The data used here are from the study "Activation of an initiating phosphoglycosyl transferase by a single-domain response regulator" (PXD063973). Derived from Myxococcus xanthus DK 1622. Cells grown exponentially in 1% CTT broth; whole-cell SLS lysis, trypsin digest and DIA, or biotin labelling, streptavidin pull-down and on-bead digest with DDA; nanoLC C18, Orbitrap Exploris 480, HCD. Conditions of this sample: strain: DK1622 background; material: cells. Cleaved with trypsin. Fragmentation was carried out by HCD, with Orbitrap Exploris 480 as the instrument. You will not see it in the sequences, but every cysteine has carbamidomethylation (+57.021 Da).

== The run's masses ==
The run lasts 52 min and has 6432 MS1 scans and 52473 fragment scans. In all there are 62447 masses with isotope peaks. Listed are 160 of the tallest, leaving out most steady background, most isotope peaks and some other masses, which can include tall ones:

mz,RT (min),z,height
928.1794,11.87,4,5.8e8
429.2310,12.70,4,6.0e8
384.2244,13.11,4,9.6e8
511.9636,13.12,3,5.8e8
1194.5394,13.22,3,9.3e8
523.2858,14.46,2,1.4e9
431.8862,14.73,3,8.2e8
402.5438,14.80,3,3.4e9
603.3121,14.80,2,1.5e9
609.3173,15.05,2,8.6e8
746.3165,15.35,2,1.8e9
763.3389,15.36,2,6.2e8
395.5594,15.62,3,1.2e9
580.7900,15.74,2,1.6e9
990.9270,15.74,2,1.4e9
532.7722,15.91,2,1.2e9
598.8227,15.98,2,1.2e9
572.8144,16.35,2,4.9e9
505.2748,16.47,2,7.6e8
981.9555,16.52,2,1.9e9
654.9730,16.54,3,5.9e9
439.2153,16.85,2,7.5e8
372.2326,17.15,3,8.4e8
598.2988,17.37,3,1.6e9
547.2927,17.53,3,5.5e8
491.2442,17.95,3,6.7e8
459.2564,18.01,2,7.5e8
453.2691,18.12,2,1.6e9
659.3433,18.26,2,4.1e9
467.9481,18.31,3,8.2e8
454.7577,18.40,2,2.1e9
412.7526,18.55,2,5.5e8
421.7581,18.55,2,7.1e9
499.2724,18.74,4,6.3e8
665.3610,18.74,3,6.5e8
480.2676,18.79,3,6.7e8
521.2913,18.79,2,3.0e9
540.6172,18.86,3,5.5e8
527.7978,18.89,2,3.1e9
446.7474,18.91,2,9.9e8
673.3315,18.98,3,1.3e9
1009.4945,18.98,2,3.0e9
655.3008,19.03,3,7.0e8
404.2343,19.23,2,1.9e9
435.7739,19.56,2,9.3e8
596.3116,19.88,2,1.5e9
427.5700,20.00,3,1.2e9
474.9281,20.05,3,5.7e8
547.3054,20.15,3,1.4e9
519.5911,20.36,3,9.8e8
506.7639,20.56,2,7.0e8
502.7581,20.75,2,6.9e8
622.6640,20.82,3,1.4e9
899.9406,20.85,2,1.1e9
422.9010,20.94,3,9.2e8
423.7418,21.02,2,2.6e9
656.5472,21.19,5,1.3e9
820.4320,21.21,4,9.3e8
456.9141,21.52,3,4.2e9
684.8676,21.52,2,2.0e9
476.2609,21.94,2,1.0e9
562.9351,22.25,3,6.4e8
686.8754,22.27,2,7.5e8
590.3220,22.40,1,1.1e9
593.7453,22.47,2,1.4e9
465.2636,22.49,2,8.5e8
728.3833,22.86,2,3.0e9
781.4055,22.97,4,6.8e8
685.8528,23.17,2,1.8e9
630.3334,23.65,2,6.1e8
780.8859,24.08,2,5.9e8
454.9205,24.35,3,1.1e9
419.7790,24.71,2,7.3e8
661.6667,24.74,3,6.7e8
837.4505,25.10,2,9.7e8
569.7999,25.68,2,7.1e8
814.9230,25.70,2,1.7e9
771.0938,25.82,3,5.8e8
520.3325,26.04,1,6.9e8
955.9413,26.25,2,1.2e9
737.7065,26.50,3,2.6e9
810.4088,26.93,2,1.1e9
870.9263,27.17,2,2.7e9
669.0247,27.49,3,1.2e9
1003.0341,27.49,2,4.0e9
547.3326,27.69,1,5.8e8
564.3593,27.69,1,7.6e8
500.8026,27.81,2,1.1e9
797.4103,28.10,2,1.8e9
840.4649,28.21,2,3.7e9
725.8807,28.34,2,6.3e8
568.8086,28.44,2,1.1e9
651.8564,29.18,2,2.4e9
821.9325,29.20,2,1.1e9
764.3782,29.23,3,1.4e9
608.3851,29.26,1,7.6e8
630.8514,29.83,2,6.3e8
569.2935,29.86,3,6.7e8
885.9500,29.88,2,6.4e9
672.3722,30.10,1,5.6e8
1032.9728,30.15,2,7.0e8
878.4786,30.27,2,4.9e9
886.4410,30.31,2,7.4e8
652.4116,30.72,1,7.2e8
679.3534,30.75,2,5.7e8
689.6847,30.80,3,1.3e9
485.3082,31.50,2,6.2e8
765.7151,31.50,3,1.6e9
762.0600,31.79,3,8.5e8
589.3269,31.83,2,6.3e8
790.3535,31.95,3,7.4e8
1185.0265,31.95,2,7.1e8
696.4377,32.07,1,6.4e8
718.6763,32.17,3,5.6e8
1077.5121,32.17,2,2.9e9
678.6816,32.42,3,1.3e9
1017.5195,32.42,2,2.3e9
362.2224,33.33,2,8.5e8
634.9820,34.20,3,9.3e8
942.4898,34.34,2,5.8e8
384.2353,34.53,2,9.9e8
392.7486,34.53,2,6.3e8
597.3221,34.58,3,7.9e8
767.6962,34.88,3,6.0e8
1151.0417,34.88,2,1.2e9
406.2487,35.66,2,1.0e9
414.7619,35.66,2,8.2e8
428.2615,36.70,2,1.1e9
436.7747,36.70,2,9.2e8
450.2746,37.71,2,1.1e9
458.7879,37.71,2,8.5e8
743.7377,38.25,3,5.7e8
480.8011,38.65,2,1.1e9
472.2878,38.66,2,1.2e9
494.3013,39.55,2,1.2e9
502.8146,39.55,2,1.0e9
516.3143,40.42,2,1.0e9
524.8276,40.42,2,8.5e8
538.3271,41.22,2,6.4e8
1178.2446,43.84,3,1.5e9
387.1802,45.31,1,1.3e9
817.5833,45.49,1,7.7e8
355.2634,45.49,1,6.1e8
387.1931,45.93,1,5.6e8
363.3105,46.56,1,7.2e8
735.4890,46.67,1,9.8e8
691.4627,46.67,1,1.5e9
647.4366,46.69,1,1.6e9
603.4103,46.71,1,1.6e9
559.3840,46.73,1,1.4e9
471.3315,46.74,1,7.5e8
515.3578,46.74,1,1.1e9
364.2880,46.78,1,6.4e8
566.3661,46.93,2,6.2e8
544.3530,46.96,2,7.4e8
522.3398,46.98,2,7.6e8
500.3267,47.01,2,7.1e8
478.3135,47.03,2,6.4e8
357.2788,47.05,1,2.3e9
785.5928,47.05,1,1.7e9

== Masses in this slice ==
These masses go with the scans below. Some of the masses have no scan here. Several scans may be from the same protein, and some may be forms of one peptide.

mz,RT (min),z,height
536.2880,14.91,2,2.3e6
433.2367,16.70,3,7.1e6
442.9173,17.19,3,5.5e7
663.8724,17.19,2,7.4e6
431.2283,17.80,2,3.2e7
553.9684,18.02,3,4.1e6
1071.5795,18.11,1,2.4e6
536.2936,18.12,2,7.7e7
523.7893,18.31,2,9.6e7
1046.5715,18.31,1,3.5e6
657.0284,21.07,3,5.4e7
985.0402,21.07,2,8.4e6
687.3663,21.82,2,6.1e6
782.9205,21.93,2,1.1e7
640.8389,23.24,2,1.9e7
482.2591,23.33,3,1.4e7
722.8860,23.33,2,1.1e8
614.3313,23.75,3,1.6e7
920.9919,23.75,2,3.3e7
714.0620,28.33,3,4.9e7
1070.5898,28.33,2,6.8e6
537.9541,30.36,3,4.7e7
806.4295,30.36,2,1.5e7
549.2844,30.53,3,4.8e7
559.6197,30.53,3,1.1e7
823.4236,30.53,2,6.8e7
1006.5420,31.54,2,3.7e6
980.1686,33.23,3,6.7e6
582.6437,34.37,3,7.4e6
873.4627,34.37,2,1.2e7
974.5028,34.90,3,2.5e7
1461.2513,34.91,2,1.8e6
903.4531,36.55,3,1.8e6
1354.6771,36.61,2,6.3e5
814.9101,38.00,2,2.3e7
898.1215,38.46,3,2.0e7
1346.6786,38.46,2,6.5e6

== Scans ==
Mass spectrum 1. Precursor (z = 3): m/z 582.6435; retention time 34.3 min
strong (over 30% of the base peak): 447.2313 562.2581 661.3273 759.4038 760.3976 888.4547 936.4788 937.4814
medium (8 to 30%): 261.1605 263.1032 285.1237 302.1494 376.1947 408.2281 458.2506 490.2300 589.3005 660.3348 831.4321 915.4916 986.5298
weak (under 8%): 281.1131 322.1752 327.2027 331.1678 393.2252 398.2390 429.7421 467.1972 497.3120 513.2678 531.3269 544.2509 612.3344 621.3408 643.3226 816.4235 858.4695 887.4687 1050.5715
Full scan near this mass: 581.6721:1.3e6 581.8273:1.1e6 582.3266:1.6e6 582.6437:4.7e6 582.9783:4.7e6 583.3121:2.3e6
Top hit: FDVQVAVVGAVVDASNR, very strong
Assignments: 263.10 is b2 | 327.20 is internal VQV | 331.17 is y6++ | 376.19 is y3 | 398.24 is internal VQVA | 447.23 is y4 | 490.23 is b4 | 544.25 is y5-H2O | 562.26 is y5 | 589.30 is b5 | 643.32 is y6-H2O | 660.33 is b6 | 661.33 is y6 | 759.40 is b7 | 760.40 is y7 | 831.43 is y8 | 858.47 is b8 | 888.45 is y9 | 915.49 is b9 | 986.53 is b10

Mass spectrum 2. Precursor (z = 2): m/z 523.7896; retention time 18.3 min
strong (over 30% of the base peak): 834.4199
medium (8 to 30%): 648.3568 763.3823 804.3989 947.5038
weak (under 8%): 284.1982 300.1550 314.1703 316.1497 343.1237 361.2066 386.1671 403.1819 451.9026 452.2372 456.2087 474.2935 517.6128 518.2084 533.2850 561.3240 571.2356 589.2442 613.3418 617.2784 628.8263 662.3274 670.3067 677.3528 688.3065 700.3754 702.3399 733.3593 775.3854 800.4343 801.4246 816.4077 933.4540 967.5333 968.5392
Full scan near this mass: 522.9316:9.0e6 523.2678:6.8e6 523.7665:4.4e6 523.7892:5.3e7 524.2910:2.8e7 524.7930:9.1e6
Top hit: VLADSSLDVK, very strong
Assignments: 284.20 is b3 | 300.16 is internal LAD | 316.15 is internal SLD | 361.21 is y3 | 403.18 is internal DSSL | 474.29 is y4 | 561.32 is y5 | 648.36 is y6 | 763.38 is y7 | 816.41 is y8-H2O | 834.42 is y8 | 947.50 is y9
Likely co-fragmented peptide: LEAAETAWR, charge 2, m/z 523.77; its peaks: 314.17 is b3 | 533.29 is y4 | 662.33 is y5 | 733.36 is y6 | 804.40 is y7

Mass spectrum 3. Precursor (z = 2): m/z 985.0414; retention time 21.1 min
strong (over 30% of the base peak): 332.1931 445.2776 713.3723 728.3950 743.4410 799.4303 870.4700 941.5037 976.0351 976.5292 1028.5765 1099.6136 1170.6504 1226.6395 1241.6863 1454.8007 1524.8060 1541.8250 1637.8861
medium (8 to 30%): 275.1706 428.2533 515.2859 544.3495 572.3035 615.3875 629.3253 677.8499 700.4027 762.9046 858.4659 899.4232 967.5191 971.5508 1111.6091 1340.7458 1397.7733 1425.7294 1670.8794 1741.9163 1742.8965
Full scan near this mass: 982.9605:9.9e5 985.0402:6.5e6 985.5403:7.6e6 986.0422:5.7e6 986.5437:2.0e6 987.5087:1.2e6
Top hit: KVAESGGVAAAGLDQAVIGQK, very strong
Assignments: 275.17 is y2 | 332.19 is y3 | 428.25 is b4 | 445.28 is y4 | 515.29 is b5 | 544.35 is y5 | 572.30 is b6 | 615.39 is y6 | 629.33 is b7 | 677.85 is b15++ | 700.40 is a8 | 713.37 is b16++ | 728.40 is b8 | 743.44 is y7 | 762.90 is b17++ | 799.43 is b9 | 858.47 is y8 | 870.47 is b10 | 941.50 is b11 | 971.55 is y9 | 976.04 is precursor-H2O++ | 976.53 is precursor-NH3++ | 1028.58 is y10 | 1099.61 is y11 | 1111.61 is b13 | 1170.65 is y12 | 1226.64 is b14 | 1241.69 is y13 | 1340.75 is y14 | 1397.77 is y15 | 1425.73 is b16 | 1454.80 is y16 | 1524.81 is b17 | 1541.83 is y17 | 1637.89 is b18 | 1670.88 is y18 | 1741.92 is y19

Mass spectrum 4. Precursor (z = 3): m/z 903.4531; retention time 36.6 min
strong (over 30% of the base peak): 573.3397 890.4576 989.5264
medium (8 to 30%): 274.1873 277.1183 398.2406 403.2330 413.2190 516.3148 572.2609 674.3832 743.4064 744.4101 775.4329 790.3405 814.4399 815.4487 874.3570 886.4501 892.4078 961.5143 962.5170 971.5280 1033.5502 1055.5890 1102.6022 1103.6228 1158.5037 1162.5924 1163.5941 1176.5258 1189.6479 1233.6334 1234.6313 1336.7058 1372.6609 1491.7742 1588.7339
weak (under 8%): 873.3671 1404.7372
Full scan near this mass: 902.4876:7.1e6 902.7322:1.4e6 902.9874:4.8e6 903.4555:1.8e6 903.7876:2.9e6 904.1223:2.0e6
Top hit: NVGDSVAM(ox)TPSTPVFSIVDTTGLEVR, very strong
Assignments: 274.19 is y2 | 403.23 is y3 | 516.31 is y4 | 572.26 is b6 | 573.34 is y5 | 674.38 is y6 | 775.43 is y7 | 790.34 is b8 | 873.37 is b9-H2O | 874.36 is b9-NH3 | 890.46 is y8 | 971.53 is y9-H2O | 989.53 is y9 | 1102.60 is y10 | 1158.50 is b12-H2O | 1176.53 is b12 | 1189.65 is y11 | 1336.71 is y12 | 1372.66 is b14 | 1588.73 is b16-H2O

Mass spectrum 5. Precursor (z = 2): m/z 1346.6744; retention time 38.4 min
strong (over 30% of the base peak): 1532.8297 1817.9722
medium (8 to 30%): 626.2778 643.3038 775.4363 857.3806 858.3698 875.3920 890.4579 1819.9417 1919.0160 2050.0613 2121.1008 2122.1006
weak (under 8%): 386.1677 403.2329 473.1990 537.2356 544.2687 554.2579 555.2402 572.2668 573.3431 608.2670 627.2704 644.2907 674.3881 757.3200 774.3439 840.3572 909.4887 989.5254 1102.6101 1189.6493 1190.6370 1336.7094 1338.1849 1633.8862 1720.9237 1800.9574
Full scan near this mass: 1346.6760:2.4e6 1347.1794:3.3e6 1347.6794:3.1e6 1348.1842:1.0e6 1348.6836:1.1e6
Against scan 4, this peptide measures about 16.00 Da lighter. Shared peaks include scan 4's y5, y6, y7, y8, y9, y10, y11 and y12. Moved by the same mass: that scan's b8 to 774.34.
Top hit: NVGDSVAMTPSTPVFSIVDTTGLEVR, very strong
Assignments: 386.17 is b4 | 403.23 is y3 | 473.20 is b5 | 554.26 is b6-H2O | 555.24 is b6-NH3 | 572.27 is b6 | 573.34 is y5 | 626.28 is b7-NH3 | 643.30 is b7 | 674.39 is y6 | 757.32 is b8-NH3 | 774.34 is b8 | 775.44 is y7 | 857.38 is b9-H2O | 858.37 is b9-NH3 | 875.39 is b9 | 890.46 is y8 | 909.49 is y17++ | 989.53 is y9 | 1102.61 is y10 | 1189.65 is y11 | 1336.71 is y12 | 1338.18 is precursor-NH3++ | 1532.83 is y14 | 1633.89 is y15 | 1720.92 is y16 | 1800.96 is y17-NH3 | 1817.97 is y17 | 1919.02 is y18 | 2050.06 is y19 | 2121.10 is y20 | 2122.10 is y20 isotope

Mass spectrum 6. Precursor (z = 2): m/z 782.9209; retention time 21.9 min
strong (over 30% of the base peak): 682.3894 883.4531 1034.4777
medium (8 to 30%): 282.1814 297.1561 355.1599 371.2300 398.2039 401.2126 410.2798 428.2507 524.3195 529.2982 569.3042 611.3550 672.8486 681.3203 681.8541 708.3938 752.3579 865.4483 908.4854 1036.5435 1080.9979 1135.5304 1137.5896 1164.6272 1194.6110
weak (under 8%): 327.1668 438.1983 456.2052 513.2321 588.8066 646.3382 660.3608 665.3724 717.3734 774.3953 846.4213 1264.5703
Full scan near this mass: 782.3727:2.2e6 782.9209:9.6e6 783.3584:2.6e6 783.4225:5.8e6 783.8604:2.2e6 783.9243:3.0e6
Top hit: ASNKPALPEQTGPAAL, very strong
Assignments: 282.18 is internal PAL | 297.16 is internal GPAA | 327.17 is internal TGPA | 355.16 is internal PEQ | 371.23 is y4 | 401.21 is b4 | 410.28 is internal KPAL | 428.25 is y5 | 513.23 is internal PEQTG | 529.30 is y6 | 569.30 is b6 | 588.81 is b12-H2O++ | 646.34 is b13++ | 672.85 is b14-H2O++ | 681.85 is b14++ | 682.39 is b7 | 717.37 is b15++ | 865.45 is y9-H2O | 883.45 is y9 | 908.49 is b9 | 1036.54 is b10 | 1137.59 is b11 | 1164.63 is y12 | 1194.61 is b12

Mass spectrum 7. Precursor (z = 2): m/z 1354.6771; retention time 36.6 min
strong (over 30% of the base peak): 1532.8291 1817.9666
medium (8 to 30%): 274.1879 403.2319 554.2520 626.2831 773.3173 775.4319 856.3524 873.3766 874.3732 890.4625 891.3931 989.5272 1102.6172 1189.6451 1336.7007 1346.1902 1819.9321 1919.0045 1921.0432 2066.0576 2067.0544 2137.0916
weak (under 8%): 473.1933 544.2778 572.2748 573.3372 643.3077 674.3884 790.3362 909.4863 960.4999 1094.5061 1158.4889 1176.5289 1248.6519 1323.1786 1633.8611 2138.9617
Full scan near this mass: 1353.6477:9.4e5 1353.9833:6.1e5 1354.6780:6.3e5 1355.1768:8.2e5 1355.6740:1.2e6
Same neutral mass as scan 4, in a different charge state and at about the same time. The peaks in common include that scan's y5, y6, y7, y8, y9, y10, y11 and y12.
Top hit: NVGDSVAM(ox)TPSTPVFSIVDTTGLEVR, very strong
Assignments: 274.19 is y2 | 403.23 is y3 | 473.19 is b5 | 544.28 is a6 | 554.25 is b6-H2O | 572.27 is b6 | 573.34 is y5 | 626.28 is b7-NH3 | 643.31 is b7 | 674.39 is y6 | 773.32 is b8-NH3 | 775.43 is y7 | 790.34 is b8 | 873.38 is b9-H2O | 874.37 is b9-NH3 | 890.46 is y8 | 891.39 is b9 | 909.49 is y17++ | 989.53 is y9 | 1102.62 is y10 | 1176.53 is b12 | 1189.65 is y11 | 1336.70 is y12 | 1532.83 is y14 | 1633.86 is y15 | 1817.97 is y17 | 1919.00 is y18 | 2066.06 is y19 | 2067.05 is y19 isotope | 2137.09 is y20

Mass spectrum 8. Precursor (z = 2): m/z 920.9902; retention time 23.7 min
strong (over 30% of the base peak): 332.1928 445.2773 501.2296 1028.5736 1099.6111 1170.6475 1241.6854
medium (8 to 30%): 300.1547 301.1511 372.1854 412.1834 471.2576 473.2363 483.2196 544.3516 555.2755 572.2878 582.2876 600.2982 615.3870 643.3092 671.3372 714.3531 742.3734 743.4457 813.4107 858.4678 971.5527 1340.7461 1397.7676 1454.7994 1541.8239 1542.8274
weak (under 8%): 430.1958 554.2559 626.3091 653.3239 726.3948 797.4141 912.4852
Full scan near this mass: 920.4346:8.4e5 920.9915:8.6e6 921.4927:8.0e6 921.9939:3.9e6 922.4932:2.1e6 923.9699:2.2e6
Compared with scan 3, this peptide measures about 128.10 Da lighter. Shared peaks include scan 3's y10, y11, y12, y13, y14, y15, y16 and y17. Shifted by that mass: scan 3's b4 to 300.15 (b3 here), b7 to 501.23 (b6 here), b8 to 600.30 (b7 here), b9 to 671.34 (b8 here), b10 to 742.37 (b9 here).
Top hit: VAESGGVAAAGLDQAVIGQK, very strong
Assignments: 300.15 is b3 | 301.15 is internal SGGV | 332.19 is y3 | 445.28 is y4 | 473.24 is a6 | 483.22 is b6-H2O | 501.23 is b6 | 582.29 is b7-H2O | 600.30 is b7 | 615.39 is y6 | 653.32 is b8-H2O | 671.34 is b8 | 742.37 is b9 | 743.45 is y7 | 813.41 is b10 | 858.47 is y8 | 912.49 is precursor-NH3++ | 971.55 is y9 | 1028.57 is y10 | 1099.61 is y11 | 1170.65 is y12 | 1241.69 is y13 | 1340.75 is y14 | 1397.77 is y15 | 1454.80 is y16 | 1541.82 is y17 | 1542.83 is y17 isotope

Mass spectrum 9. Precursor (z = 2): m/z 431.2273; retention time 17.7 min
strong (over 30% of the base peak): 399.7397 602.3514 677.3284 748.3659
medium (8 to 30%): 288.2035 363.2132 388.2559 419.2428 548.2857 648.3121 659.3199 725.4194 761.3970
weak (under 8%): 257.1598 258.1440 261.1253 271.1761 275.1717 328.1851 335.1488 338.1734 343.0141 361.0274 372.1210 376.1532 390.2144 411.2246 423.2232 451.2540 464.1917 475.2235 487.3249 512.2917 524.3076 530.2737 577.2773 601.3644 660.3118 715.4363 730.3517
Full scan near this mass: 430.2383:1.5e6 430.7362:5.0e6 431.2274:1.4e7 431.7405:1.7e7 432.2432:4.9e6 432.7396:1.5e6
Top hit: LAEEMLR, very strong
Assignments: 271.18 is y2-NH3 | 288.20 is y2 | 419.24 is y3 | 530.27 is y4-H2O | 548.29 is y4 | 659.32 is y5-H2O | 677.33 is y5 | 730.35 is y6-H2O | 748.37 is y6
Likely co-fragmented peptide: M(ox)IDVLQK, charge 2, m/z 431.74; its peaks: 261.13 is b2 | 275.17 is y2 | 376.15 is b3 | 388.26 is y3 | 475.22 is b4 | 487.32 is y4 | 602.35 is y5 | 715.44 is y6

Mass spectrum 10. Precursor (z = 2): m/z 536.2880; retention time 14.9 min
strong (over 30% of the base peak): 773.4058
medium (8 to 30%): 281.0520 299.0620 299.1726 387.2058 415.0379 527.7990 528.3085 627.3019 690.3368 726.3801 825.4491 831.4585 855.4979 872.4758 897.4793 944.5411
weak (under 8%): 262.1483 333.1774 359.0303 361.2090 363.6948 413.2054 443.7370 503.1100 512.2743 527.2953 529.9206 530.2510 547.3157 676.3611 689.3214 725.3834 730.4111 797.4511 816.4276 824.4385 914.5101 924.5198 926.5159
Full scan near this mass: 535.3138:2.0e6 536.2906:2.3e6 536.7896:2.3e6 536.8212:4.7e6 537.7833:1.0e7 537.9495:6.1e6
Top hit: AQVPESVVDK, very strong
Assignments: 299.17 is b3 | 361.21 is y3 | 387.21 is y7++ | 413.21 is internal VPES | 512.27 is internal PESVV | 547.32 is y5 | 627.30 is internal PESVVD | 676.36 is y6 | 773.41 is y7 | 872.48 is y8
Likely co-fragmented peptide: KLTNALVDAK, charge 2, m/z 536.82; its peaks: 333.18 is y3 | 730.41 is y7 | 831.46 is y8 | 855.50 is b8 | 944.54 is y9

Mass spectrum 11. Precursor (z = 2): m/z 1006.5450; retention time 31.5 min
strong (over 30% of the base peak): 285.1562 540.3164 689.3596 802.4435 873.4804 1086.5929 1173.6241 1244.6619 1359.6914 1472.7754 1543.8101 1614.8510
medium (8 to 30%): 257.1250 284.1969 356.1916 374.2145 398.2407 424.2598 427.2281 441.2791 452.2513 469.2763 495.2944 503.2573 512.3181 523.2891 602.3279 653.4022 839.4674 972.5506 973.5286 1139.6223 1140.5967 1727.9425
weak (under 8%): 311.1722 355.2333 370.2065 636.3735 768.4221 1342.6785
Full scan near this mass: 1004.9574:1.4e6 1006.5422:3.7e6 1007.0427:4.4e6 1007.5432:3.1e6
Top hit: GQVLAALDASNVAISVEQAR, very strong
Assignments: 284.20 is internal VLA | 285.16 is b3 | 355.23 is internal VLAA | 374.21 is y3 | 398.24 is b4 | 452.25 is b5-NH3 | 469.28 is b5 | 503.26 is y4 | 512.32 is a6 | 523.29 is b6-NH3 | 540.32 is b6 | 602.33 is y5 | 636.37 is b7-NH3 | 653.40 is b7 | 689.36 is y6 | 768.42 is b8 | 802.44 is y7 | 839.47 is b9 | 873.48 is y8 | 972.55 is y9 | 1086.59 is y10 | 1173.62 is y11 | 1244.66 is y12 | 1359.69 is y13 | 1472.78 is y14 | 1543.81 is y15 | 1614.85 is y16 | 1727.94 is y17

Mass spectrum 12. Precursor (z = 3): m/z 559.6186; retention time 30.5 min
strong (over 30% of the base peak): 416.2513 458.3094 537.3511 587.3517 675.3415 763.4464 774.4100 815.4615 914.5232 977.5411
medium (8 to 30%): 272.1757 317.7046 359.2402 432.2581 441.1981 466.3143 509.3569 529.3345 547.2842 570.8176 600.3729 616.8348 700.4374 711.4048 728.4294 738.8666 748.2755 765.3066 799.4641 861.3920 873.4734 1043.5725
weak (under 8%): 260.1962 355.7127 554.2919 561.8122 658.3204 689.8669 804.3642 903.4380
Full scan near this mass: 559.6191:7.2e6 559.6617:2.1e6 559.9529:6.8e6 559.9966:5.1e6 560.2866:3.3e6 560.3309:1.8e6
Top hit: GQEGFVWVVQDGTVR, strong
Assignments: 432.26 is y4 | 547.28 is y5 | 570.82 is y10-H2O++ | 658.32 is y6-NH3 | 675.34 is y6 | 774.41 is y7 | 804.36 is b7 | 873.47 is y8 | 903.44 is b8
Likely co-fragmented peptide: RVPLAPEVDLEVIAR, charge 3, m/z 559.66; its peaks: 359.24 is y3 | 458.31 is y4 | 466.31 is b4 | 537.35 is b5 | 587.35 is y5 | 700.44 is y6 | 763.45 is b7 | 815.46 is y7 | 977.54 is b9 | 1043.57 is y9

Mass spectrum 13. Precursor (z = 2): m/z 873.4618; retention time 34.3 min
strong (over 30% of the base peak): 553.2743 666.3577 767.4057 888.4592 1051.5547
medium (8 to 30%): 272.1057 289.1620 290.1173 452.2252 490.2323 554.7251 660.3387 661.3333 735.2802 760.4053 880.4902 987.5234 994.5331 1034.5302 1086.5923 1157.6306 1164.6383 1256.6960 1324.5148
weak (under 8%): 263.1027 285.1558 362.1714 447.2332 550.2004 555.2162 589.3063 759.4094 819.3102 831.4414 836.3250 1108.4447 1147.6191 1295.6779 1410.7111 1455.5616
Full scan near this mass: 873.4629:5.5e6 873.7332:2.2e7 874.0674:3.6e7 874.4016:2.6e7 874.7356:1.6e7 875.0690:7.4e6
The same neutral mass as scan 1, at another charge and at about the same time. Recurring here: that scan's b5, b6, b7, y4, y6, y7, y8 and y9.
Top hit: FDVQVAVVGAVVDASNR, very strong
Assignments: 263.10 is b2 | 289.16 is y2 | 362.17 is b3 | 447.23 is y4 | 490.23 is b4 | 589.31 is b5 | 660.34 is b6 | 661.33 is y6 | 759.41 is b7 | 760.41 is y7 | 831.44 is y8 | 888.46 is y9 | 987.52 is y10 | 1086.59 is y11 | 1157.63 is y12 | 1256.70 is y13
Likely co-fragmented peptide: MSAMENATSNATDMIGNLTLTYNR, charge 3, m/z 873.73; its peaks: 290.12 is b3 | 452.23 is y3 | 550.20 is b5 | 553.27 is y4 | 666.36 is y5 | 735.28 is b7 | 767.41 is y6 | 880.49 is y7 | 994.53 is y8 | 1051.55 is y9 | 1108.44 is b11 | 1164.64 is y10 | 1295.68 is y11 | 1324.51 is b13 | 1410.71 is y12 | 1455.56 is b14

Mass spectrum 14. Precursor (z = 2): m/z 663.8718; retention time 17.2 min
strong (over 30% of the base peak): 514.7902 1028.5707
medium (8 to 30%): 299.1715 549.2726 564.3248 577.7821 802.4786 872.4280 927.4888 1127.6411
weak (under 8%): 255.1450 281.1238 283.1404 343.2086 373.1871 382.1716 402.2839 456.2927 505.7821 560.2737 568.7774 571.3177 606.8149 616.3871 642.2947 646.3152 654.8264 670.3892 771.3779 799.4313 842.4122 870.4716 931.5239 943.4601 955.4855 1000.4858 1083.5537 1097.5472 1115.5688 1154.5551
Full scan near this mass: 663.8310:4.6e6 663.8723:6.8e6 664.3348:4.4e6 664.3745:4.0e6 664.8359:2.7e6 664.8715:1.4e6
Relative to scan 10, this peptide measures about 255.17 Da heavier. The peaks in common include that scan's b3. Shifted by that mass, divided by the ion's charge: that scan's y5 to 802.48 (y7 here), y6 to 931.52 (y8 here), y7 to 1028.57 (y9 here), y7++ to 514.79 (y9++ here), y8 to 1127.64 (y10 here).
Top hit: AQVPESVVDKVR, very strong
Assignments: 299.17 is b3 | 402.28 is y3 | 505.78 is y9-H2O++ | 514.79 is y9++ | 564.32 is y10++ | 802.48 is y7 | 931.52 is y8 | 1028.57 is y9 | 1127.64 is y10
Likely co-fragmented peptide: TAGPGATSQFAYR, charge 2, m/z 663.83; its peaks: 771.38 is y6 | 872.43 is y7 | 943.46 is y8 | 1000.49 is y9 | 1154.56 is y11

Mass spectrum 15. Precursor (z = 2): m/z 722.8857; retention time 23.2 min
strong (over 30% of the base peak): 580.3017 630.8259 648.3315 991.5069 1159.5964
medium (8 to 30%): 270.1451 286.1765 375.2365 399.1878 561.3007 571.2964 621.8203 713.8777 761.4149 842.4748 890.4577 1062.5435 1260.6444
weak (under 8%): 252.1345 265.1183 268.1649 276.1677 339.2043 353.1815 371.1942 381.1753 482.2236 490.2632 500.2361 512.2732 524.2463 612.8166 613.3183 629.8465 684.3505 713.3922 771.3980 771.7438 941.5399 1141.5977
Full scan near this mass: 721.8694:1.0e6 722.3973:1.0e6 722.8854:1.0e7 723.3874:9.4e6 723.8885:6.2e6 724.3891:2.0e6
Top hit: AITPATELSADVTR, very strong
Assignments: 252.13 is internal TPA-H2O | 268.16 is b3-H2O | 270.15 is internal TPA | 276.17 is y2 | 286.18 is b3 | 371.19 is internal TPAT | 375.24 is y3 | 399.19 is internal PATE | 490.26 is y4 | 512.27 is internal PATEL | 561.30 is y5 | 571.30 is y11-H2O++ | 580.30 is y11++ | 621.82 is y12-H2O++ | 630.83 is y12++ | 648.33 is y6 | 684.35 is b7 | 713.88 is precursor-H2O++ | 761.41 is y7 | 890.46 is y8 | 991.51 is y9 | 1062.54 is y10 | 1159.60 is y11 | 1260.64 is y12

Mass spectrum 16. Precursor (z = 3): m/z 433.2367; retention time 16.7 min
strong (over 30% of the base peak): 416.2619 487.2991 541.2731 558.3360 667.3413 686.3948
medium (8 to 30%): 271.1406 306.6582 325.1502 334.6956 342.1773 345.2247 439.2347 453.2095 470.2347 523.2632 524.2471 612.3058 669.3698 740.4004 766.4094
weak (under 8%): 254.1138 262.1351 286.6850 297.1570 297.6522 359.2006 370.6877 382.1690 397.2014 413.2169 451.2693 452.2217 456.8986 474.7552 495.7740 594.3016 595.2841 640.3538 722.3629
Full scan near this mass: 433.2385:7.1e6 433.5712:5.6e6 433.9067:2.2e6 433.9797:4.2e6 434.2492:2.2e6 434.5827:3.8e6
Top hit: QAAAQAAQAAAGLR, very strong
Assignments: 254.11 is b3-NH3 | 271.14 is b3 | 325.15 is b4-NH3 | 342.18 is b4 | 345.22 is y3 | 416.26 is y4 | 452.22 is b5-H2O | 453.21 is b5-NH3 | 470.23 is b5 | 487.30 is y5 | 523.26 is b6-H2O | 524.25 is b6-NH3 | 541.27 is b6 | 558.34 is y6 | 594.30 is b7-H2O | 595.28 is b7-NH3 | 612.31 is b7 | 669.37 is y7-NH3 | 686.39 is y7 | 722.36 is b8-H2O | 740.40 is y8-NH3

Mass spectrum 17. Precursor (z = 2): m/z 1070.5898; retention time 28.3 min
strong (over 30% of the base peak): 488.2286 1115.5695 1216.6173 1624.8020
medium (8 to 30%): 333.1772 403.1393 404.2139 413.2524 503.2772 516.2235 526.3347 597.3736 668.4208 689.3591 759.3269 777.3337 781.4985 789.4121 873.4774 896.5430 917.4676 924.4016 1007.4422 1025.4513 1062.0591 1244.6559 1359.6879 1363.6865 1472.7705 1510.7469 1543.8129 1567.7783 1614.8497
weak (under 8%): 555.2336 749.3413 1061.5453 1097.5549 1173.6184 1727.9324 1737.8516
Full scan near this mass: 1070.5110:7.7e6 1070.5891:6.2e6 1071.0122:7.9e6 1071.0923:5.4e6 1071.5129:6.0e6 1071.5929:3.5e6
Compared with scan 11, this peptide measures about 128.09 Da heavier. The peaks in common include that scan's y8, y11, y12, y13, y14, y15, y16 and y17. Shifted by that mass: scan 11's b3 to 413.25 (b4 here), b4 to 526.33 (b5 here), b5 to 597.37 (b6 here), b7 to 781.50 (b8 here).
Top hit: KGQVLAALDASNVAISVEQAR, strong
Assignments: 413.25 is b4 | 526.33 is b5 | 597.37 is b6 | 689.36 is y6 | 781.50 is b8 | 873.48 is y8 | 1173.62 is y11 | 1244.66 is y12 | 1359.69 is y13 | 1472.77 is y14 | 1543.81 is y15 | 1614.85 is y16 | 1727.93 is y17
Likely co-fragmented peptide: AGGCGIGGFFTPTGAGTQVAEGK, charge 2, m/z 1070.51; its peaks: 333.18 is y3 | 403.14 is b5 | 404.21 is y4 | 516.22 is b6 | 777.33 is b9 | 789.41 is y8 | 917.47 is y10 | 924.40 is b10 | 1025.45 is b11 | 1115.57 is y12 | 1216.62 is y13 | 1363.69 is y14 | 1510.75 is y15 | 1567.78 is y16 | 1624.80 is y17

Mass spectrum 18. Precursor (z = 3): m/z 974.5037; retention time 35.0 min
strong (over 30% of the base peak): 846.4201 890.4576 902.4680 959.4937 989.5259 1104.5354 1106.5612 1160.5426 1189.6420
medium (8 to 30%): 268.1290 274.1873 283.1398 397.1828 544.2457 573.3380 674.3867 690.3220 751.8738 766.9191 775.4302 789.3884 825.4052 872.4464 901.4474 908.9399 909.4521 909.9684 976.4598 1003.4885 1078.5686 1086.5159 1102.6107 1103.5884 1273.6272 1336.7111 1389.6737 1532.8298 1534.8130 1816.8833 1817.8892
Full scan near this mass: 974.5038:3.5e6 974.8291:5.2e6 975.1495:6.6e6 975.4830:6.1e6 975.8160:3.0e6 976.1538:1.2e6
Relative to scan 5, the neutral mass is about 229.16 Da heavier. The peaks in common include scan 5's y6, y7, y8, y9, y10, y11, y12 and y14. Moved by the same mass: that scan's b7 to 872.45 (b9 here), b8 to 1003.49 (b10 here), b9 to 1104.54 (b11 here).
Top hit: TKNVGDSVAMTPSTPVFSIVDTTGLEVR, strong
Assignments: 274.19 is y2 | 573.34 is y5 | 674.39 is y6 | 766.92 is y14++ | 775.43 is y7 | 872.45 is b9 | 890.46 is y8 | 901.45 is b18-H2O++ | 989.53 is y9 | 1003.49 is b10 | 1086.52 is b11-H2O | 1102.61 is y10 | 1104.54 is b11 | 1189.64 is y11 | 1336.71 is y12 | 1389.67 is b14 | 1532.83 is y14

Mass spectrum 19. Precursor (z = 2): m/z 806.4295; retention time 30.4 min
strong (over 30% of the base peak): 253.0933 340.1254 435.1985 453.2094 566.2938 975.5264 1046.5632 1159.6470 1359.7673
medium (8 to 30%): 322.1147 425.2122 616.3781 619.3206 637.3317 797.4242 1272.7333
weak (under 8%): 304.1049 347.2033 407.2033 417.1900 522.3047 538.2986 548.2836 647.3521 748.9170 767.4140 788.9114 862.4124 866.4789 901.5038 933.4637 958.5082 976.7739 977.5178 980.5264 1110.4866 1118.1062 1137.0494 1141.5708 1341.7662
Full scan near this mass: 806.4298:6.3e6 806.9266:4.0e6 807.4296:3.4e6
Top hit: DHSIIAPFDGVITAR, very strong
Assignments: 253.09 is b2 | 322.11 is b3-H2O | 340.13 is b3 | 347.20 is y3 | 425.21 is a4 | 435.20 is b4-H2O | 453.21 is b4 | 538.30 is a5 | 548.28 is b5-H2O | 566.29 is b5 | 616.38 is y6 | 619.32 is b6-H2O | 637.33 is b6 | 748.92 is y14++ | 797.42 is precursor-H2O++ | 958.51 is y9-NH3 | 975.53 is y9 | 1046.56 is y10 | 1159.65 is y11 | 1272.73 is y12 | 1359.77 is y13

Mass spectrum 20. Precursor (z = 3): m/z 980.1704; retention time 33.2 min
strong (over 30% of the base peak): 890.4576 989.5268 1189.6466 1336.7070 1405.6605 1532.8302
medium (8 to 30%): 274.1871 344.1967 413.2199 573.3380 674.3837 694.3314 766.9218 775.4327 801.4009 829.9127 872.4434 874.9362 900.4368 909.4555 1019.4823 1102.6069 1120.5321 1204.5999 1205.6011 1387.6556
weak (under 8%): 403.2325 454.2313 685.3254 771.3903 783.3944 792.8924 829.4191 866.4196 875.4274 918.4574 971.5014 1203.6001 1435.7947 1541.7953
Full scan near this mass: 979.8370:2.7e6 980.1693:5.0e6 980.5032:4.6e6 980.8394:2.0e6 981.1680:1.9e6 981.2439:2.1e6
Top hit: TKNVGDSVAM(ox)TPSTPVFSIVDTTGLEVR picked at isotope +1, very strong
Assignments: 274.19 is y2 | 344.20 is b3 | 403.23 is y3 | 573.34 is y5 | 674.38 is y6 | 685.33 is b7-NH3 | 694.33 is b14-H2O++ | 766.92 is y14++ | 775.43 is y7 | 783.39 is b8-H2O | 792.89 is b16-NH3++ | 801.40 is b8 | 866.42 is b17-NH3++ | 872.44 is b9 | 874.94 is b17++ | 890.46 is y8 | 909.46 is b18-H2O++ | 918.46 is b18++ | 971.50 is y9-H2O | 989.53 is y9 | 1019.48 is b10 | 1102.61 is y10 | 1120.53 is b11 | 1189.65 is y11 | 1336.71 is y12 | 1387.66 is b14-H2O | 1405.66 is b14 | 1435.79 is y13 | 1532.83 is y14

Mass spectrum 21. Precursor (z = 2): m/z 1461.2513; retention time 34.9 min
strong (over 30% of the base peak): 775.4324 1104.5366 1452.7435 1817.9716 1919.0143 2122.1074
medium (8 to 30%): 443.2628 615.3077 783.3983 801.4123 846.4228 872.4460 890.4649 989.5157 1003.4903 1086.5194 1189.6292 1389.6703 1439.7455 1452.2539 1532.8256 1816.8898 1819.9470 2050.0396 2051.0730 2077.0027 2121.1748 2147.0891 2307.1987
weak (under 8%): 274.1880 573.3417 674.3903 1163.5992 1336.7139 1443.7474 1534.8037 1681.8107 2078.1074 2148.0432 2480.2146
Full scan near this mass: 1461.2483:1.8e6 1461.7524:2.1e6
Same neutral mass as scan 18, in a different charge state and at about the same time. The peaks in common include that scan's b14, y2, y5, y6, y7, y8, y12 and y14.
Top hit: TKNVGDSVAMTPSTPVFSIVDTTGLEVR, very strong
Assignments: 274.19 is y2 | 443.26 is b4 | 573.34 is y5 | 615.31 is b6 | 674.39 is y6 | 775.43 is y7 | 783.40 is b8-H2O | 801.41 is b8 | 872.45 is b9 | 890.46 is y8 | 1003.49 is b10 | 1086.52 is b11-H2O | 1104.54 is b11 | 1336.71 is y12 | 1389.67 is b14 | 1452.25 is precursor-H2O++ | 1452.74 is precursor-NH3++ | 1532.83 is y14 | 1817.97 is y17 | 1919.01 is y18 | 2050.04 is y19 | 2147.09 is b21 | 2307.20 is y22

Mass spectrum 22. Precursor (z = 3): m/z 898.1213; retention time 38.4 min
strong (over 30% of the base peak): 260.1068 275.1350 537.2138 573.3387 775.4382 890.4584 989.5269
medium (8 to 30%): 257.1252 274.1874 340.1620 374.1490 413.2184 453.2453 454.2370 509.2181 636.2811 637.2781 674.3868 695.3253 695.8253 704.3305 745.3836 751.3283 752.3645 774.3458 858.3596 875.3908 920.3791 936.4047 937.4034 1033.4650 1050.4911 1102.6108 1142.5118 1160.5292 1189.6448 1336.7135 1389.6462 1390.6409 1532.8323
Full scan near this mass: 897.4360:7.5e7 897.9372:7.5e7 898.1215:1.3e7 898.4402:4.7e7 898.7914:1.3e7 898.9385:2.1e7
The same neutral mass as scan 5, in a different charge state and at about the same time. The peaks in common include scan 5's y6, y7, y8, y9, y10, y11, y12 and y14.
Top hit: NVGDSVAMTPSTPVFSIVDTTGLEVR, strong
Assignments: 274.19 is y2 | 573.34 is y5 | 674.39 is y6 | 774.35 is b8 | 775.44 is y7 | 858.36 is b9-NH3 | 875.39 is b9 | 890.46 is y8 | 989.53 is y9 | 1102.61 is y10 | 1142.51 is b12-H2O | 1160.53 is b12 | 1189.64 is y11 | 1336.71 is y12 | 1532.83 is y14
Likely co-fragmented peptide: VCNYVNWIQQTIAAN, charge 2, m/z 897.43; its peaks: 260.11 is b2 | 275.14 is y3 | 374.15 is b3 | 537.21 is b4 | 636.28 is b5 | 745.38 is y7 | 936.40 is b7

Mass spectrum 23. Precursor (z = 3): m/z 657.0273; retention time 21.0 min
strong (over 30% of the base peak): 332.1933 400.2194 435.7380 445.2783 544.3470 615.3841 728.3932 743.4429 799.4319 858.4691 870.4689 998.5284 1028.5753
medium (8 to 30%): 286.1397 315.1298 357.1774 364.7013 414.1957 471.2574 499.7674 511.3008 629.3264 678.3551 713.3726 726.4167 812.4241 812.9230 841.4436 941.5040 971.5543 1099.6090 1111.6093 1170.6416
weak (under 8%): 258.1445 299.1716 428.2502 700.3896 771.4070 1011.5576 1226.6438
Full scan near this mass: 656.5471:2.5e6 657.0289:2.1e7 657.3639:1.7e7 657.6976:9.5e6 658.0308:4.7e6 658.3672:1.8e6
The same neutral mass as scan 3, in a different charge state and at about the same time. Recurring here: that scan's y5, y6, y7, y8, y9, y10, y11 and y12.
Top hit: KVAESGGVAAAGLDQAVIGQK, very strong
Assignments: 258.14 is b5++ | 286.14 is internal GLD | 299.17 is internal QAV | 315.13 is internal DQA | 332.19 is y3 | 357.18 is internal LDQ | 364.70 is b8++ | 400.22 is b9++ | 414.20 is internal GLDQ | 428.25 is b4 | 435.74 is b10++ | 445.28 is y4 | 471.26 is b11++ | 499.77 is b12++ | 544.35 is y5 | 615.38 is y6 | 629.33 is b7 | 713.37 is b16++ | 726.42 is y7-NH3 | 728.39 is b8 | 743.44 is y7 | 799.43 is b9 | 841.44 is y8-NH3 | 858.47 is y8 | 870.47 is b10 | 941.50 is b11 | 971.55 is y9 | 998.53 is b12 | 1011.56 is y10-NH3 | 1028.58 is y10 | 1099.61 is y11 | 1111.61 is b13 | 1170.64 is y12 | 1226.64 is b14

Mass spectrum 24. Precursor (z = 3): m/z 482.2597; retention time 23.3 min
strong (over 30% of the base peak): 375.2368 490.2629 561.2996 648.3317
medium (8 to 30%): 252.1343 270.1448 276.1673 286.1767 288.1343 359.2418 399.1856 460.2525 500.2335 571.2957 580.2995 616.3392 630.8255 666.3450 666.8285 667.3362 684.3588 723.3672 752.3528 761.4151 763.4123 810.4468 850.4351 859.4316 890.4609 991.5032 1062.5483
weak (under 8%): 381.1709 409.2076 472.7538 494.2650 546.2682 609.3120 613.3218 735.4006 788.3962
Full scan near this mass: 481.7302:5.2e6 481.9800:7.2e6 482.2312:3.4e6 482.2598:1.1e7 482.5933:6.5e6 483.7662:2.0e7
Same neutral mass as scan 15, at another charge and at about the same time. Shared peaks include scan 15's y5, y6, y7, y8, y9, y10, y11++ and y12++.
Top hit: AITPATELSADVTR, very strong
Assignments: 252.13 is internal TPA-H2O | 270.14 is internal TPA | 276.17 is y2 | 286.18 is b3 | 375.24 is y3 | 399.19 is internal PATE | 490.26 is y4 | 561.30 is y5 | 571.30 is y11-H2O++ | 580.30 is y11++ | 630.83 is y12++ | 648.33 is y6 | 666.35 is b7-H2O | 684.36 is b7 | 761.42 is y7 | 890.46 is y8 | 991.50 is y9 | 1062.55 is y10
Likely co-fragmented peptide: AYDELDTEKALEHFDK, charge 4, m/z 481.73; its peaks: 409.21 is y3 | 546.27 is y4 | 788.40 is y6 | 859.43 is y7

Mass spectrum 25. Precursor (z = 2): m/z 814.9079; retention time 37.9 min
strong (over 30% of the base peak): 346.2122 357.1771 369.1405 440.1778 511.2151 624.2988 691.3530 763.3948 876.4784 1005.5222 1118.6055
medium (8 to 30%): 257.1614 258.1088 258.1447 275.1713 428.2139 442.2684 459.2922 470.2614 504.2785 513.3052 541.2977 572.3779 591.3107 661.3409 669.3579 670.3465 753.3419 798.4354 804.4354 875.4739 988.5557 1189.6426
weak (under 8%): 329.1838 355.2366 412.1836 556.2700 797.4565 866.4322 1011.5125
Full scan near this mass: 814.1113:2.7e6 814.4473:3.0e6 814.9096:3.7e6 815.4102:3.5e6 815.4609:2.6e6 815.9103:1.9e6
Top hit: (pyro)-QAADAALELATSSLER, very strong
Assignments: 258.11 is internal AAD | 369.14 is b4 | 412.18 is a5 | 440.18 is b5 | 504.28 is y4 | 511.22 is b6 | 591.31 is y5 | 624.30 is b7 | 753.34 is b8 | 763.39 is y7 | 866.43 is b9 | 876.48 is y8 | 1005.52 is y9 | 1118.61 is y10 | 1189.64 is y11

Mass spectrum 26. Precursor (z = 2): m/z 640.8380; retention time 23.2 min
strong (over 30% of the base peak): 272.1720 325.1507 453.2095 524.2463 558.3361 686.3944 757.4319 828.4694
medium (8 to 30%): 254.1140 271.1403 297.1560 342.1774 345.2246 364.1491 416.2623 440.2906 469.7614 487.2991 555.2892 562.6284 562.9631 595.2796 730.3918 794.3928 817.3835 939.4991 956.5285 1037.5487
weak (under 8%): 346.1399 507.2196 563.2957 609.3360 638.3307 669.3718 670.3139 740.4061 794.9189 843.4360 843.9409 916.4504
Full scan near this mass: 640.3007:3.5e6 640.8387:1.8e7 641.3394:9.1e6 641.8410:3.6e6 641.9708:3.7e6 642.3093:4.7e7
Relative to scan 16, this peptide measures about 17.03 Da lighter. Recurring here: scan 16's y3, y4, y5, y6 and y7. Shifted by that mass: scan 16's b3 to 254.11, b4 to 325.15, b5 to 453.21, b6 to 524.25, b7 to 595.28.
Top hit: (pyro)-QAAAQAAQAAAGLR, very strong
Assignments: 254.11 is b3 | 271.14 is internal AAQ | 297.16 is a4 | 325.15 is b4 | 342.18 is internal AAAQ | 345.22 is y3 | 416.26 is y4 | 453.21 is b5 | 487.30 is y5 | 507.22 is b6-NH3 | 524.25 is b6 | 558.34 is y6 | 595.28 is b7 | 669.37 is y7-NH3 | 686.39 is y7 | 740.41 is y8-NH3 | 757.43 is y8 | 828.47 is y9 | 939.50 is y10-NH3 | 956.53 is y10
Likely co-fragmented peptide: EAYVFDPADPR, charge 2, m/z 640.30; its peaks: 272.17 is y2 | 364.15 is b3 | 555.29 is y5 | 670.31 is y6 | 817.38 is y7 | 916.45 is y8

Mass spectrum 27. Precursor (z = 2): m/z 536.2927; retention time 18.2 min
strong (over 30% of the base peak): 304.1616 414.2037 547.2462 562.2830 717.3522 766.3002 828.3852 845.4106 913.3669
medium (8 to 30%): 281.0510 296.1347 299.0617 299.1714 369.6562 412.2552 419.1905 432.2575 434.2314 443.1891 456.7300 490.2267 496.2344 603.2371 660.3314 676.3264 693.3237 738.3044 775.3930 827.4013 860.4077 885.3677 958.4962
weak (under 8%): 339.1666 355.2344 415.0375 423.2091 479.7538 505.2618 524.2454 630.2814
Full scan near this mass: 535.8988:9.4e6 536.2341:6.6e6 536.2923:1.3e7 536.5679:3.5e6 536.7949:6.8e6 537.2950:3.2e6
Top hit: ILQGLGADER, very strong
Assignments: 299.17 is internal LQG | 304.16 is y2 | 355.23 is b3 | 412.26 is b4 | 414.20 is y8-H2O++ | 419.19 is y3 | 423.21 is y8++ | 479.75 is y9++ | 490.23 is y4 | 547.25 is y5 | 660.33 is y6 | 717.35 is y7 | 827.40 is y8-H2O | 828.39 is y8-NH3 | 845.41 is y8 | 958.50 is y9
Likely co-fragmented peptide: DTDRDYFMGASEAK, charge 3, m/z 535.90; its peaks: 505.26 is y5 | 562.28 is y6 | 603.24 is b5 | 693.32 is y7 | 766.30 is b6 | 913.37 is b7

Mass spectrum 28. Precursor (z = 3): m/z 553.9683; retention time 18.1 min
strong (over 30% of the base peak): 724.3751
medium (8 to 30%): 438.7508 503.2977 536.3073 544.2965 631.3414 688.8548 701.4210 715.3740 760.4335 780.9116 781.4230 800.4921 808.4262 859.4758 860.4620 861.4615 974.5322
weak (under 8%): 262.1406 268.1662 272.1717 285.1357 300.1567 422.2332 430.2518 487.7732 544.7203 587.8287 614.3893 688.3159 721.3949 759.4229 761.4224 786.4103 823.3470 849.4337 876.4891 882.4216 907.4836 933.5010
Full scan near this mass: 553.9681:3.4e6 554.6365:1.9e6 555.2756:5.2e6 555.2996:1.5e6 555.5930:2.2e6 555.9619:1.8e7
Top hit: VLADSSLDVKEGTAVR, very strong
Assignments: 300.16 is internal LAD | 430.25 is y8++ | 487.77 is y9++ | 503.30 is y5 | 587.83 is y11++ | 631.34 is y12++ | 688.85 is y13++ | 715.37 is y14-H2O++ | 724.38 is y14++ | 760.43 is y7 | 780.91 is y15++ | 974.53 is y9

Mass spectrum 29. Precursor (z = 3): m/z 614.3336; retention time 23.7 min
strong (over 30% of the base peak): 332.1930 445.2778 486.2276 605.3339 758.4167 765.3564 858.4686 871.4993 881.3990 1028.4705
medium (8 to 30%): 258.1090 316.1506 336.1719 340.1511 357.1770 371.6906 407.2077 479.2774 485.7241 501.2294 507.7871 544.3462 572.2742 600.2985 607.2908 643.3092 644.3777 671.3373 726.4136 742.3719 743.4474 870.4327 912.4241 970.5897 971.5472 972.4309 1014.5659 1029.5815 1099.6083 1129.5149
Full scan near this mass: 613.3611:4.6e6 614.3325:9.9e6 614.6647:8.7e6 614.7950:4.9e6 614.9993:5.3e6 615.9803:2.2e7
Same neutral mass as scan 8, in a different charge state and at about the same time. Shared peaks include that scan's b8, b9, y3, y4, y7, y8, y9 and y11.
Top hit: VAESGGVAAAGLDQAVIGQK, strong
Assignments: 332.19 is y3 | 357.18 is internal LDQ | 445.28 is y4 | 501.23 is b6 | 544.35 is y5 | 600.30 is b7 | 671.34 is b8 | 726.41 is y7-NH3 | 742.37 is b9 | 743.45 is y7 | 858.47 is y8 | 870.43 is b11 | 971.55 is y9 | 1099.61 is y11

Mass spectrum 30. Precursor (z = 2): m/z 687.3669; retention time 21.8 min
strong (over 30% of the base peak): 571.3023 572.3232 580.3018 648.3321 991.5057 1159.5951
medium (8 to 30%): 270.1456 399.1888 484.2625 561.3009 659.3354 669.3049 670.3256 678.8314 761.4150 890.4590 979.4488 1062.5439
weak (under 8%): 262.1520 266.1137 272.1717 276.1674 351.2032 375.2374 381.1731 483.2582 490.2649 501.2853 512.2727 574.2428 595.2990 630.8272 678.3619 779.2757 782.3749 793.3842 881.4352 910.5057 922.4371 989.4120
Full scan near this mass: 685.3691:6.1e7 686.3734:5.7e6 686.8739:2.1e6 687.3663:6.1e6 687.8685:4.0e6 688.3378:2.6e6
Against scan 15, this peptide measures about 71.04 Da lighter. The peaks in common include that scan's y6, y7, y8, y9, y10, y11, y11++ and y12++.
Top hit: ITPATELSADVTR, very strong
Assignments: 270.15 is internal TPA | 276.17 is y2 | 375.24 is y3 | 399.19 is internal PATE | 490.26 is y4 | 512.27 is internal PATEL | 561.30 is y5 | 571.30 is y11-H2O++ | 580.30 is y11++ | 630.83 is y12++ | 648.33 is y6 | 678.36 is precursor-H2O++ | 761.42 is y7 | 890.46 is y8 | 991.51 is y9 | 1062.54 is y10 | 1159.60 is y11

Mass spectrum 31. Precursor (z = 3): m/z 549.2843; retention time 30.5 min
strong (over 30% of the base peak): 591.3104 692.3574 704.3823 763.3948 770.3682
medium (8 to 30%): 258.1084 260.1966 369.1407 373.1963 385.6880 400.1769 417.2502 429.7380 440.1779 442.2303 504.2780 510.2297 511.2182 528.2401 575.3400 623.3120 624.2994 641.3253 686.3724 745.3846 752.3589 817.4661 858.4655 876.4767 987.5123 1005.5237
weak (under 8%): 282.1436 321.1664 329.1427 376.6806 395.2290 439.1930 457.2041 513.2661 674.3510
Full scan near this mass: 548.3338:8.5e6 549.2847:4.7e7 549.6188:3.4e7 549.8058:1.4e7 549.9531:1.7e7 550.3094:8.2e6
Relative to scan 25, the neutral mass is about 17.03 Da heavier. The peaks in common include that scan's y4, y5, y7, y8 and y9. Moved by the same mass: scan 25's b5 to 457.20, b6 to 528.24, b7 to 641.33, b8 to 770.37.
Top hit: QAADAALELATSSLER, very strong
Assignments: 258.11 is internal AAD | 369.14 is b4-NH3 | 373.20 is y7-H2O++ | 417.25 is y3 | 429.74 is y8-H2O++ | 439.19 is b5-H2O | 440.18 is b5-NH3 | 457.20 is b5 | 504.28 is y4 | 510.23 is b6-H2O | 511.22 is b6-NH3 | 528.24 is b6 | 591.31 is y5 | 623.31 is b7-H2O | 624.30 is b7-NH3 | 641.33 is b7 | 674.35 is y6-H2O | 692.36 is y6 | 745.38 is y7-H2O | 752.36 is b8-H2O | 763.39 is y7 | 770.37 is b8 | 858.47 is y8-H2O | 876.48 is y8 | 987.51 is y9-H2O | 1005.52 is y9

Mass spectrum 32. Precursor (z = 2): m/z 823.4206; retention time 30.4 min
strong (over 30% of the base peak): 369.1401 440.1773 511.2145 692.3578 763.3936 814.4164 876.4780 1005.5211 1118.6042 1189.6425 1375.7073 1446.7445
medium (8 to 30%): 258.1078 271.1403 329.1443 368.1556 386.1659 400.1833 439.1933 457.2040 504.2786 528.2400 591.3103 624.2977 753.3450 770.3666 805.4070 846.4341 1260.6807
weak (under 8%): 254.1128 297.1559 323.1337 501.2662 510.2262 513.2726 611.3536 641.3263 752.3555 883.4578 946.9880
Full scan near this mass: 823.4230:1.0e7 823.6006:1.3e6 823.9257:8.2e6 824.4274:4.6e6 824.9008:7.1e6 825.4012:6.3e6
Same neutral mass as scan 31, at another charge and at about the same time. Shared peaks include that scan's b7, b8, y4, y5, y6, y7, y8 and y9.
Top hit: QAADAALELATSSLER, very strong
Assignments: 254.11 is b3-NH3 | 258.11 is internal AAD | 271.14 is b3 | 329.14 is internal AADA | 368.16 is b4-H2O | 369.14 is b4-NH3 | 386.17 is b4 | 439.19 is b5-H2O | 440.18 is b5-NH3 | 457.20 is b5 | 504.28 is y4 | 510.23 is b6-H2O | 511.21 is b6-NH3 | 528.24 is b6 | 591.31 is y5 | 624.30 is b7-NH3 | 641.33 is b7 | 692.36 is y6 | 752.36 is b8-H2O | 753.35 is b8-NH3 | 763.39 is y7 | 770.37 is b8 | 814.42 is precursor-H2O++ | 876.48 is y8 | 883.46 is b9 | 1005.52 is y9 | 1118.60 is y10 | 1189.64 is y11 | 1260.68 is y12 | 1375.71 is y13 | 1446.74 is y14

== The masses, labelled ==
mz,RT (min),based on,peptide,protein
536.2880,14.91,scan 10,AQVPESVVDK,"Efflux transporter, RND family, MFP subunit (Q1D846)"
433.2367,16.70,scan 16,QAAAQAAQAAAGLR,"Efflux transporter, RND family, MFP subunit (Q1D846)"
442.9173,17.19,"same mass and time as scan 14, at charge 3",AQVPESVVDKVR,"Efflux transporter, RND family, MFP subunit (Q1D846)"
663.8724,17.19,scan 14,AQVPESVVDKVR,"Efflux transporter, RND family, MFP subunit (Q1D846)"
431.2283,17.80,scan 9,LAEEMLR,"Efflux transporter, RND family, MFP subunit (Q1D846)"
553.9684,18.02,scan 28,VLADSSLDVKEGTAVR,"Efflux transporter, RND family, MFP subunit (Q1D846)"
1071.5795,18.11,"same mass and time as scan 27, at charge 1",ILQGLGADER,"Efflux transporter, RND family, MFP subunit (Q1D846)"
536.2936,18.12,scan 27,ILQGLGADER,"Efflux transporter, RND family, MFP subunit (Q1D846)"
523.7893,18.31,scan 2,VLADSSLDVK,"Efflux transporter, RND family, MFP subunit (Q1D846)"
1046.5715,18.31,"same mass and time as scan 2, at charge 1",VLADSSLDVK,"Efflux transporter, RND family, MFP subunit (Q1D846)"
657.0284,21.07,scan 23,KVAESGGVAAAGLDQAVIGQK,"Efflux transporter, RND family, MFP subunit (Q1D846)"
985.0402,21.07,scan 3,KVAESGGVAAAGLDQAVIGQK,"Efflux transporter, RND family, MFP subunit (Q1D846)"
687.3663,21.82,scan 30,ITPATELSADVTR,"Efflux transporter, RND family, MFP subunit (Q1D846)"
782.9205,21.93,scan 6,ASNKPALPEQTGPAAL,"Efflux transporter, RND family, MFP subunit (Q1D846)"
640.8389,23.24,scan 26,(pyro)-QAAAQAAQAAAGLR,"Efflux transporter, RND family, MFP subunit (Q1D846)"
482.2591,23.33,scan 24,AITPATELSADVTR,"Efflux transporter, RND family, MFP subunit (Q1D846)"
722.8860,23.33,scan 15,AITPATELSADVTR,"Efflux transporter, RND family, MFP subunit (Q1D846)"
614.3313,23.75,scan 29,VAESGGVAAAGLDQAVIGQK,"Efflux transporter, RND family, MFP subunit (Q1D846)"
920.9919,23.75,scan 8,VAESGGVAAAGLDQAVIGQK,"Efflux transporter, RND family, MFP subunit (Q1D846)"
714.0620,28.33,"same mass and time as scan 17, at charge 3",KGQVLAALDASNVAISVEQAR,"Efflux transporter, RND family, MFP subunit (Q1D846)"
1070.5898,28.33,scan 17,KGQVLAALDASNVAISVEQAR,"Efflux transporter, RND family, MFP subunit (Q1D846)"
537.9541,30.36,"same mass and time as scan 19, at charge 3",DHSIIAPFDGVITAR,"Efflux transporter, RND family, MFP subunit (Q1D846)"
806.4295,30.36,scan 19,DHSIIAPFDGVITAR,"Efflux transporter, RND family, MFP subunit (Q1D846)"
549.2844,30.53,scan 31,QAADAALELATSSLER,"Efflux transporter, RND family, MFP subunit (Q1D846)"
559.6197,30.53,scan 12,GQEGFVWVVQDGTVR,"Efflux transporter, RND family, MFP subunit (Q1D846)"
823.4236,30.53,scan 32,QAADAALELATSSLER,"Efflux transporter, RND family, MFP subunit (Q1D846)"
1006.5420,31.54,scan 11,GQVLAALDASNVAISVEQAR,"Efflux transporter, RND family, MFP subunit (Q1D846)"
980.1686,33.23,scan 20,TKNVGDSVAM(ox)TPSTPVFSIVDTTGLEVR picked at isotope +1,"Efflux transporter, RND family, MFP subunit (Q1D846)"
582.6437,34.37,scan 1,FDVQVAVVGAVVDASNR,"Efflux transporter, RND family, MFP subunit (Q1D846)"
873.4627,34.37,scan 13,FDVQVAVVGAVVDASNR,"Efflux transporter, RND family, MFP subunit (Q1D846)"
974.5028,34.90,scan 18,TKNVGDSVAMTPSTPVFSIVDTTGLEVR,"Efflux transporter, RND family, MFP subunit (Q1D846)"
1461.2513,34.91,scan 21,TKNVGDSVAMTPSTPVFSIVDTTGLEVR,"Efflux transporter, RND family, MFP subunit (Q1D846)"
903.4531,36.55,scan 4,NVGDSVAM(ox)TPSTPVFSIVDTTGLEVR,"Efflux transporter, RND family, MFP subunit (Q1D846)"
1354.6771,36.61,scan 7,NVGDSVAM(ox)TPSTPVFSIVDTTGLEVR,"Efflux transporter, RND family, MFP subunit (Q1D846)"
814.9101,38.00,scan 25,(pyro)-QAADAALELATSSLER,"Efflux transporter, RND family, MFP subunit (Q1D846)"
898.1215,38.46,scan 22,NVGDSVAMTPSTPVFSIVDTTGLEVR,"Efflux transporter, RND family, MFP subunit (Q1D846)"
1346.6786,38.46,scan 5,NVGDSVAMTPSTPVFSIVDTTGLEVR,"Efflux transporter, RND family, MFP subunit (Q1D846)"

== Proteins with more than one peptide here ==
- Scans 1, 2, 3, 4, 5, 6, 7, 8, 9, 10, 11, 12, 13, 14, 15, 16, 17, 18, 19, 20, 21, 22, 23, 24, 25, 26, 27, 28, 29, 30, 31 and 32: 20 peptides of Efflux transporter, RND family, MFP subunit (MXAN_2968, Q1D846). These scans cover residues 30-45, 49-62, 96-116, 120-135, 138-234, 250-266, 315-329 and 345-370 of its 373 residues.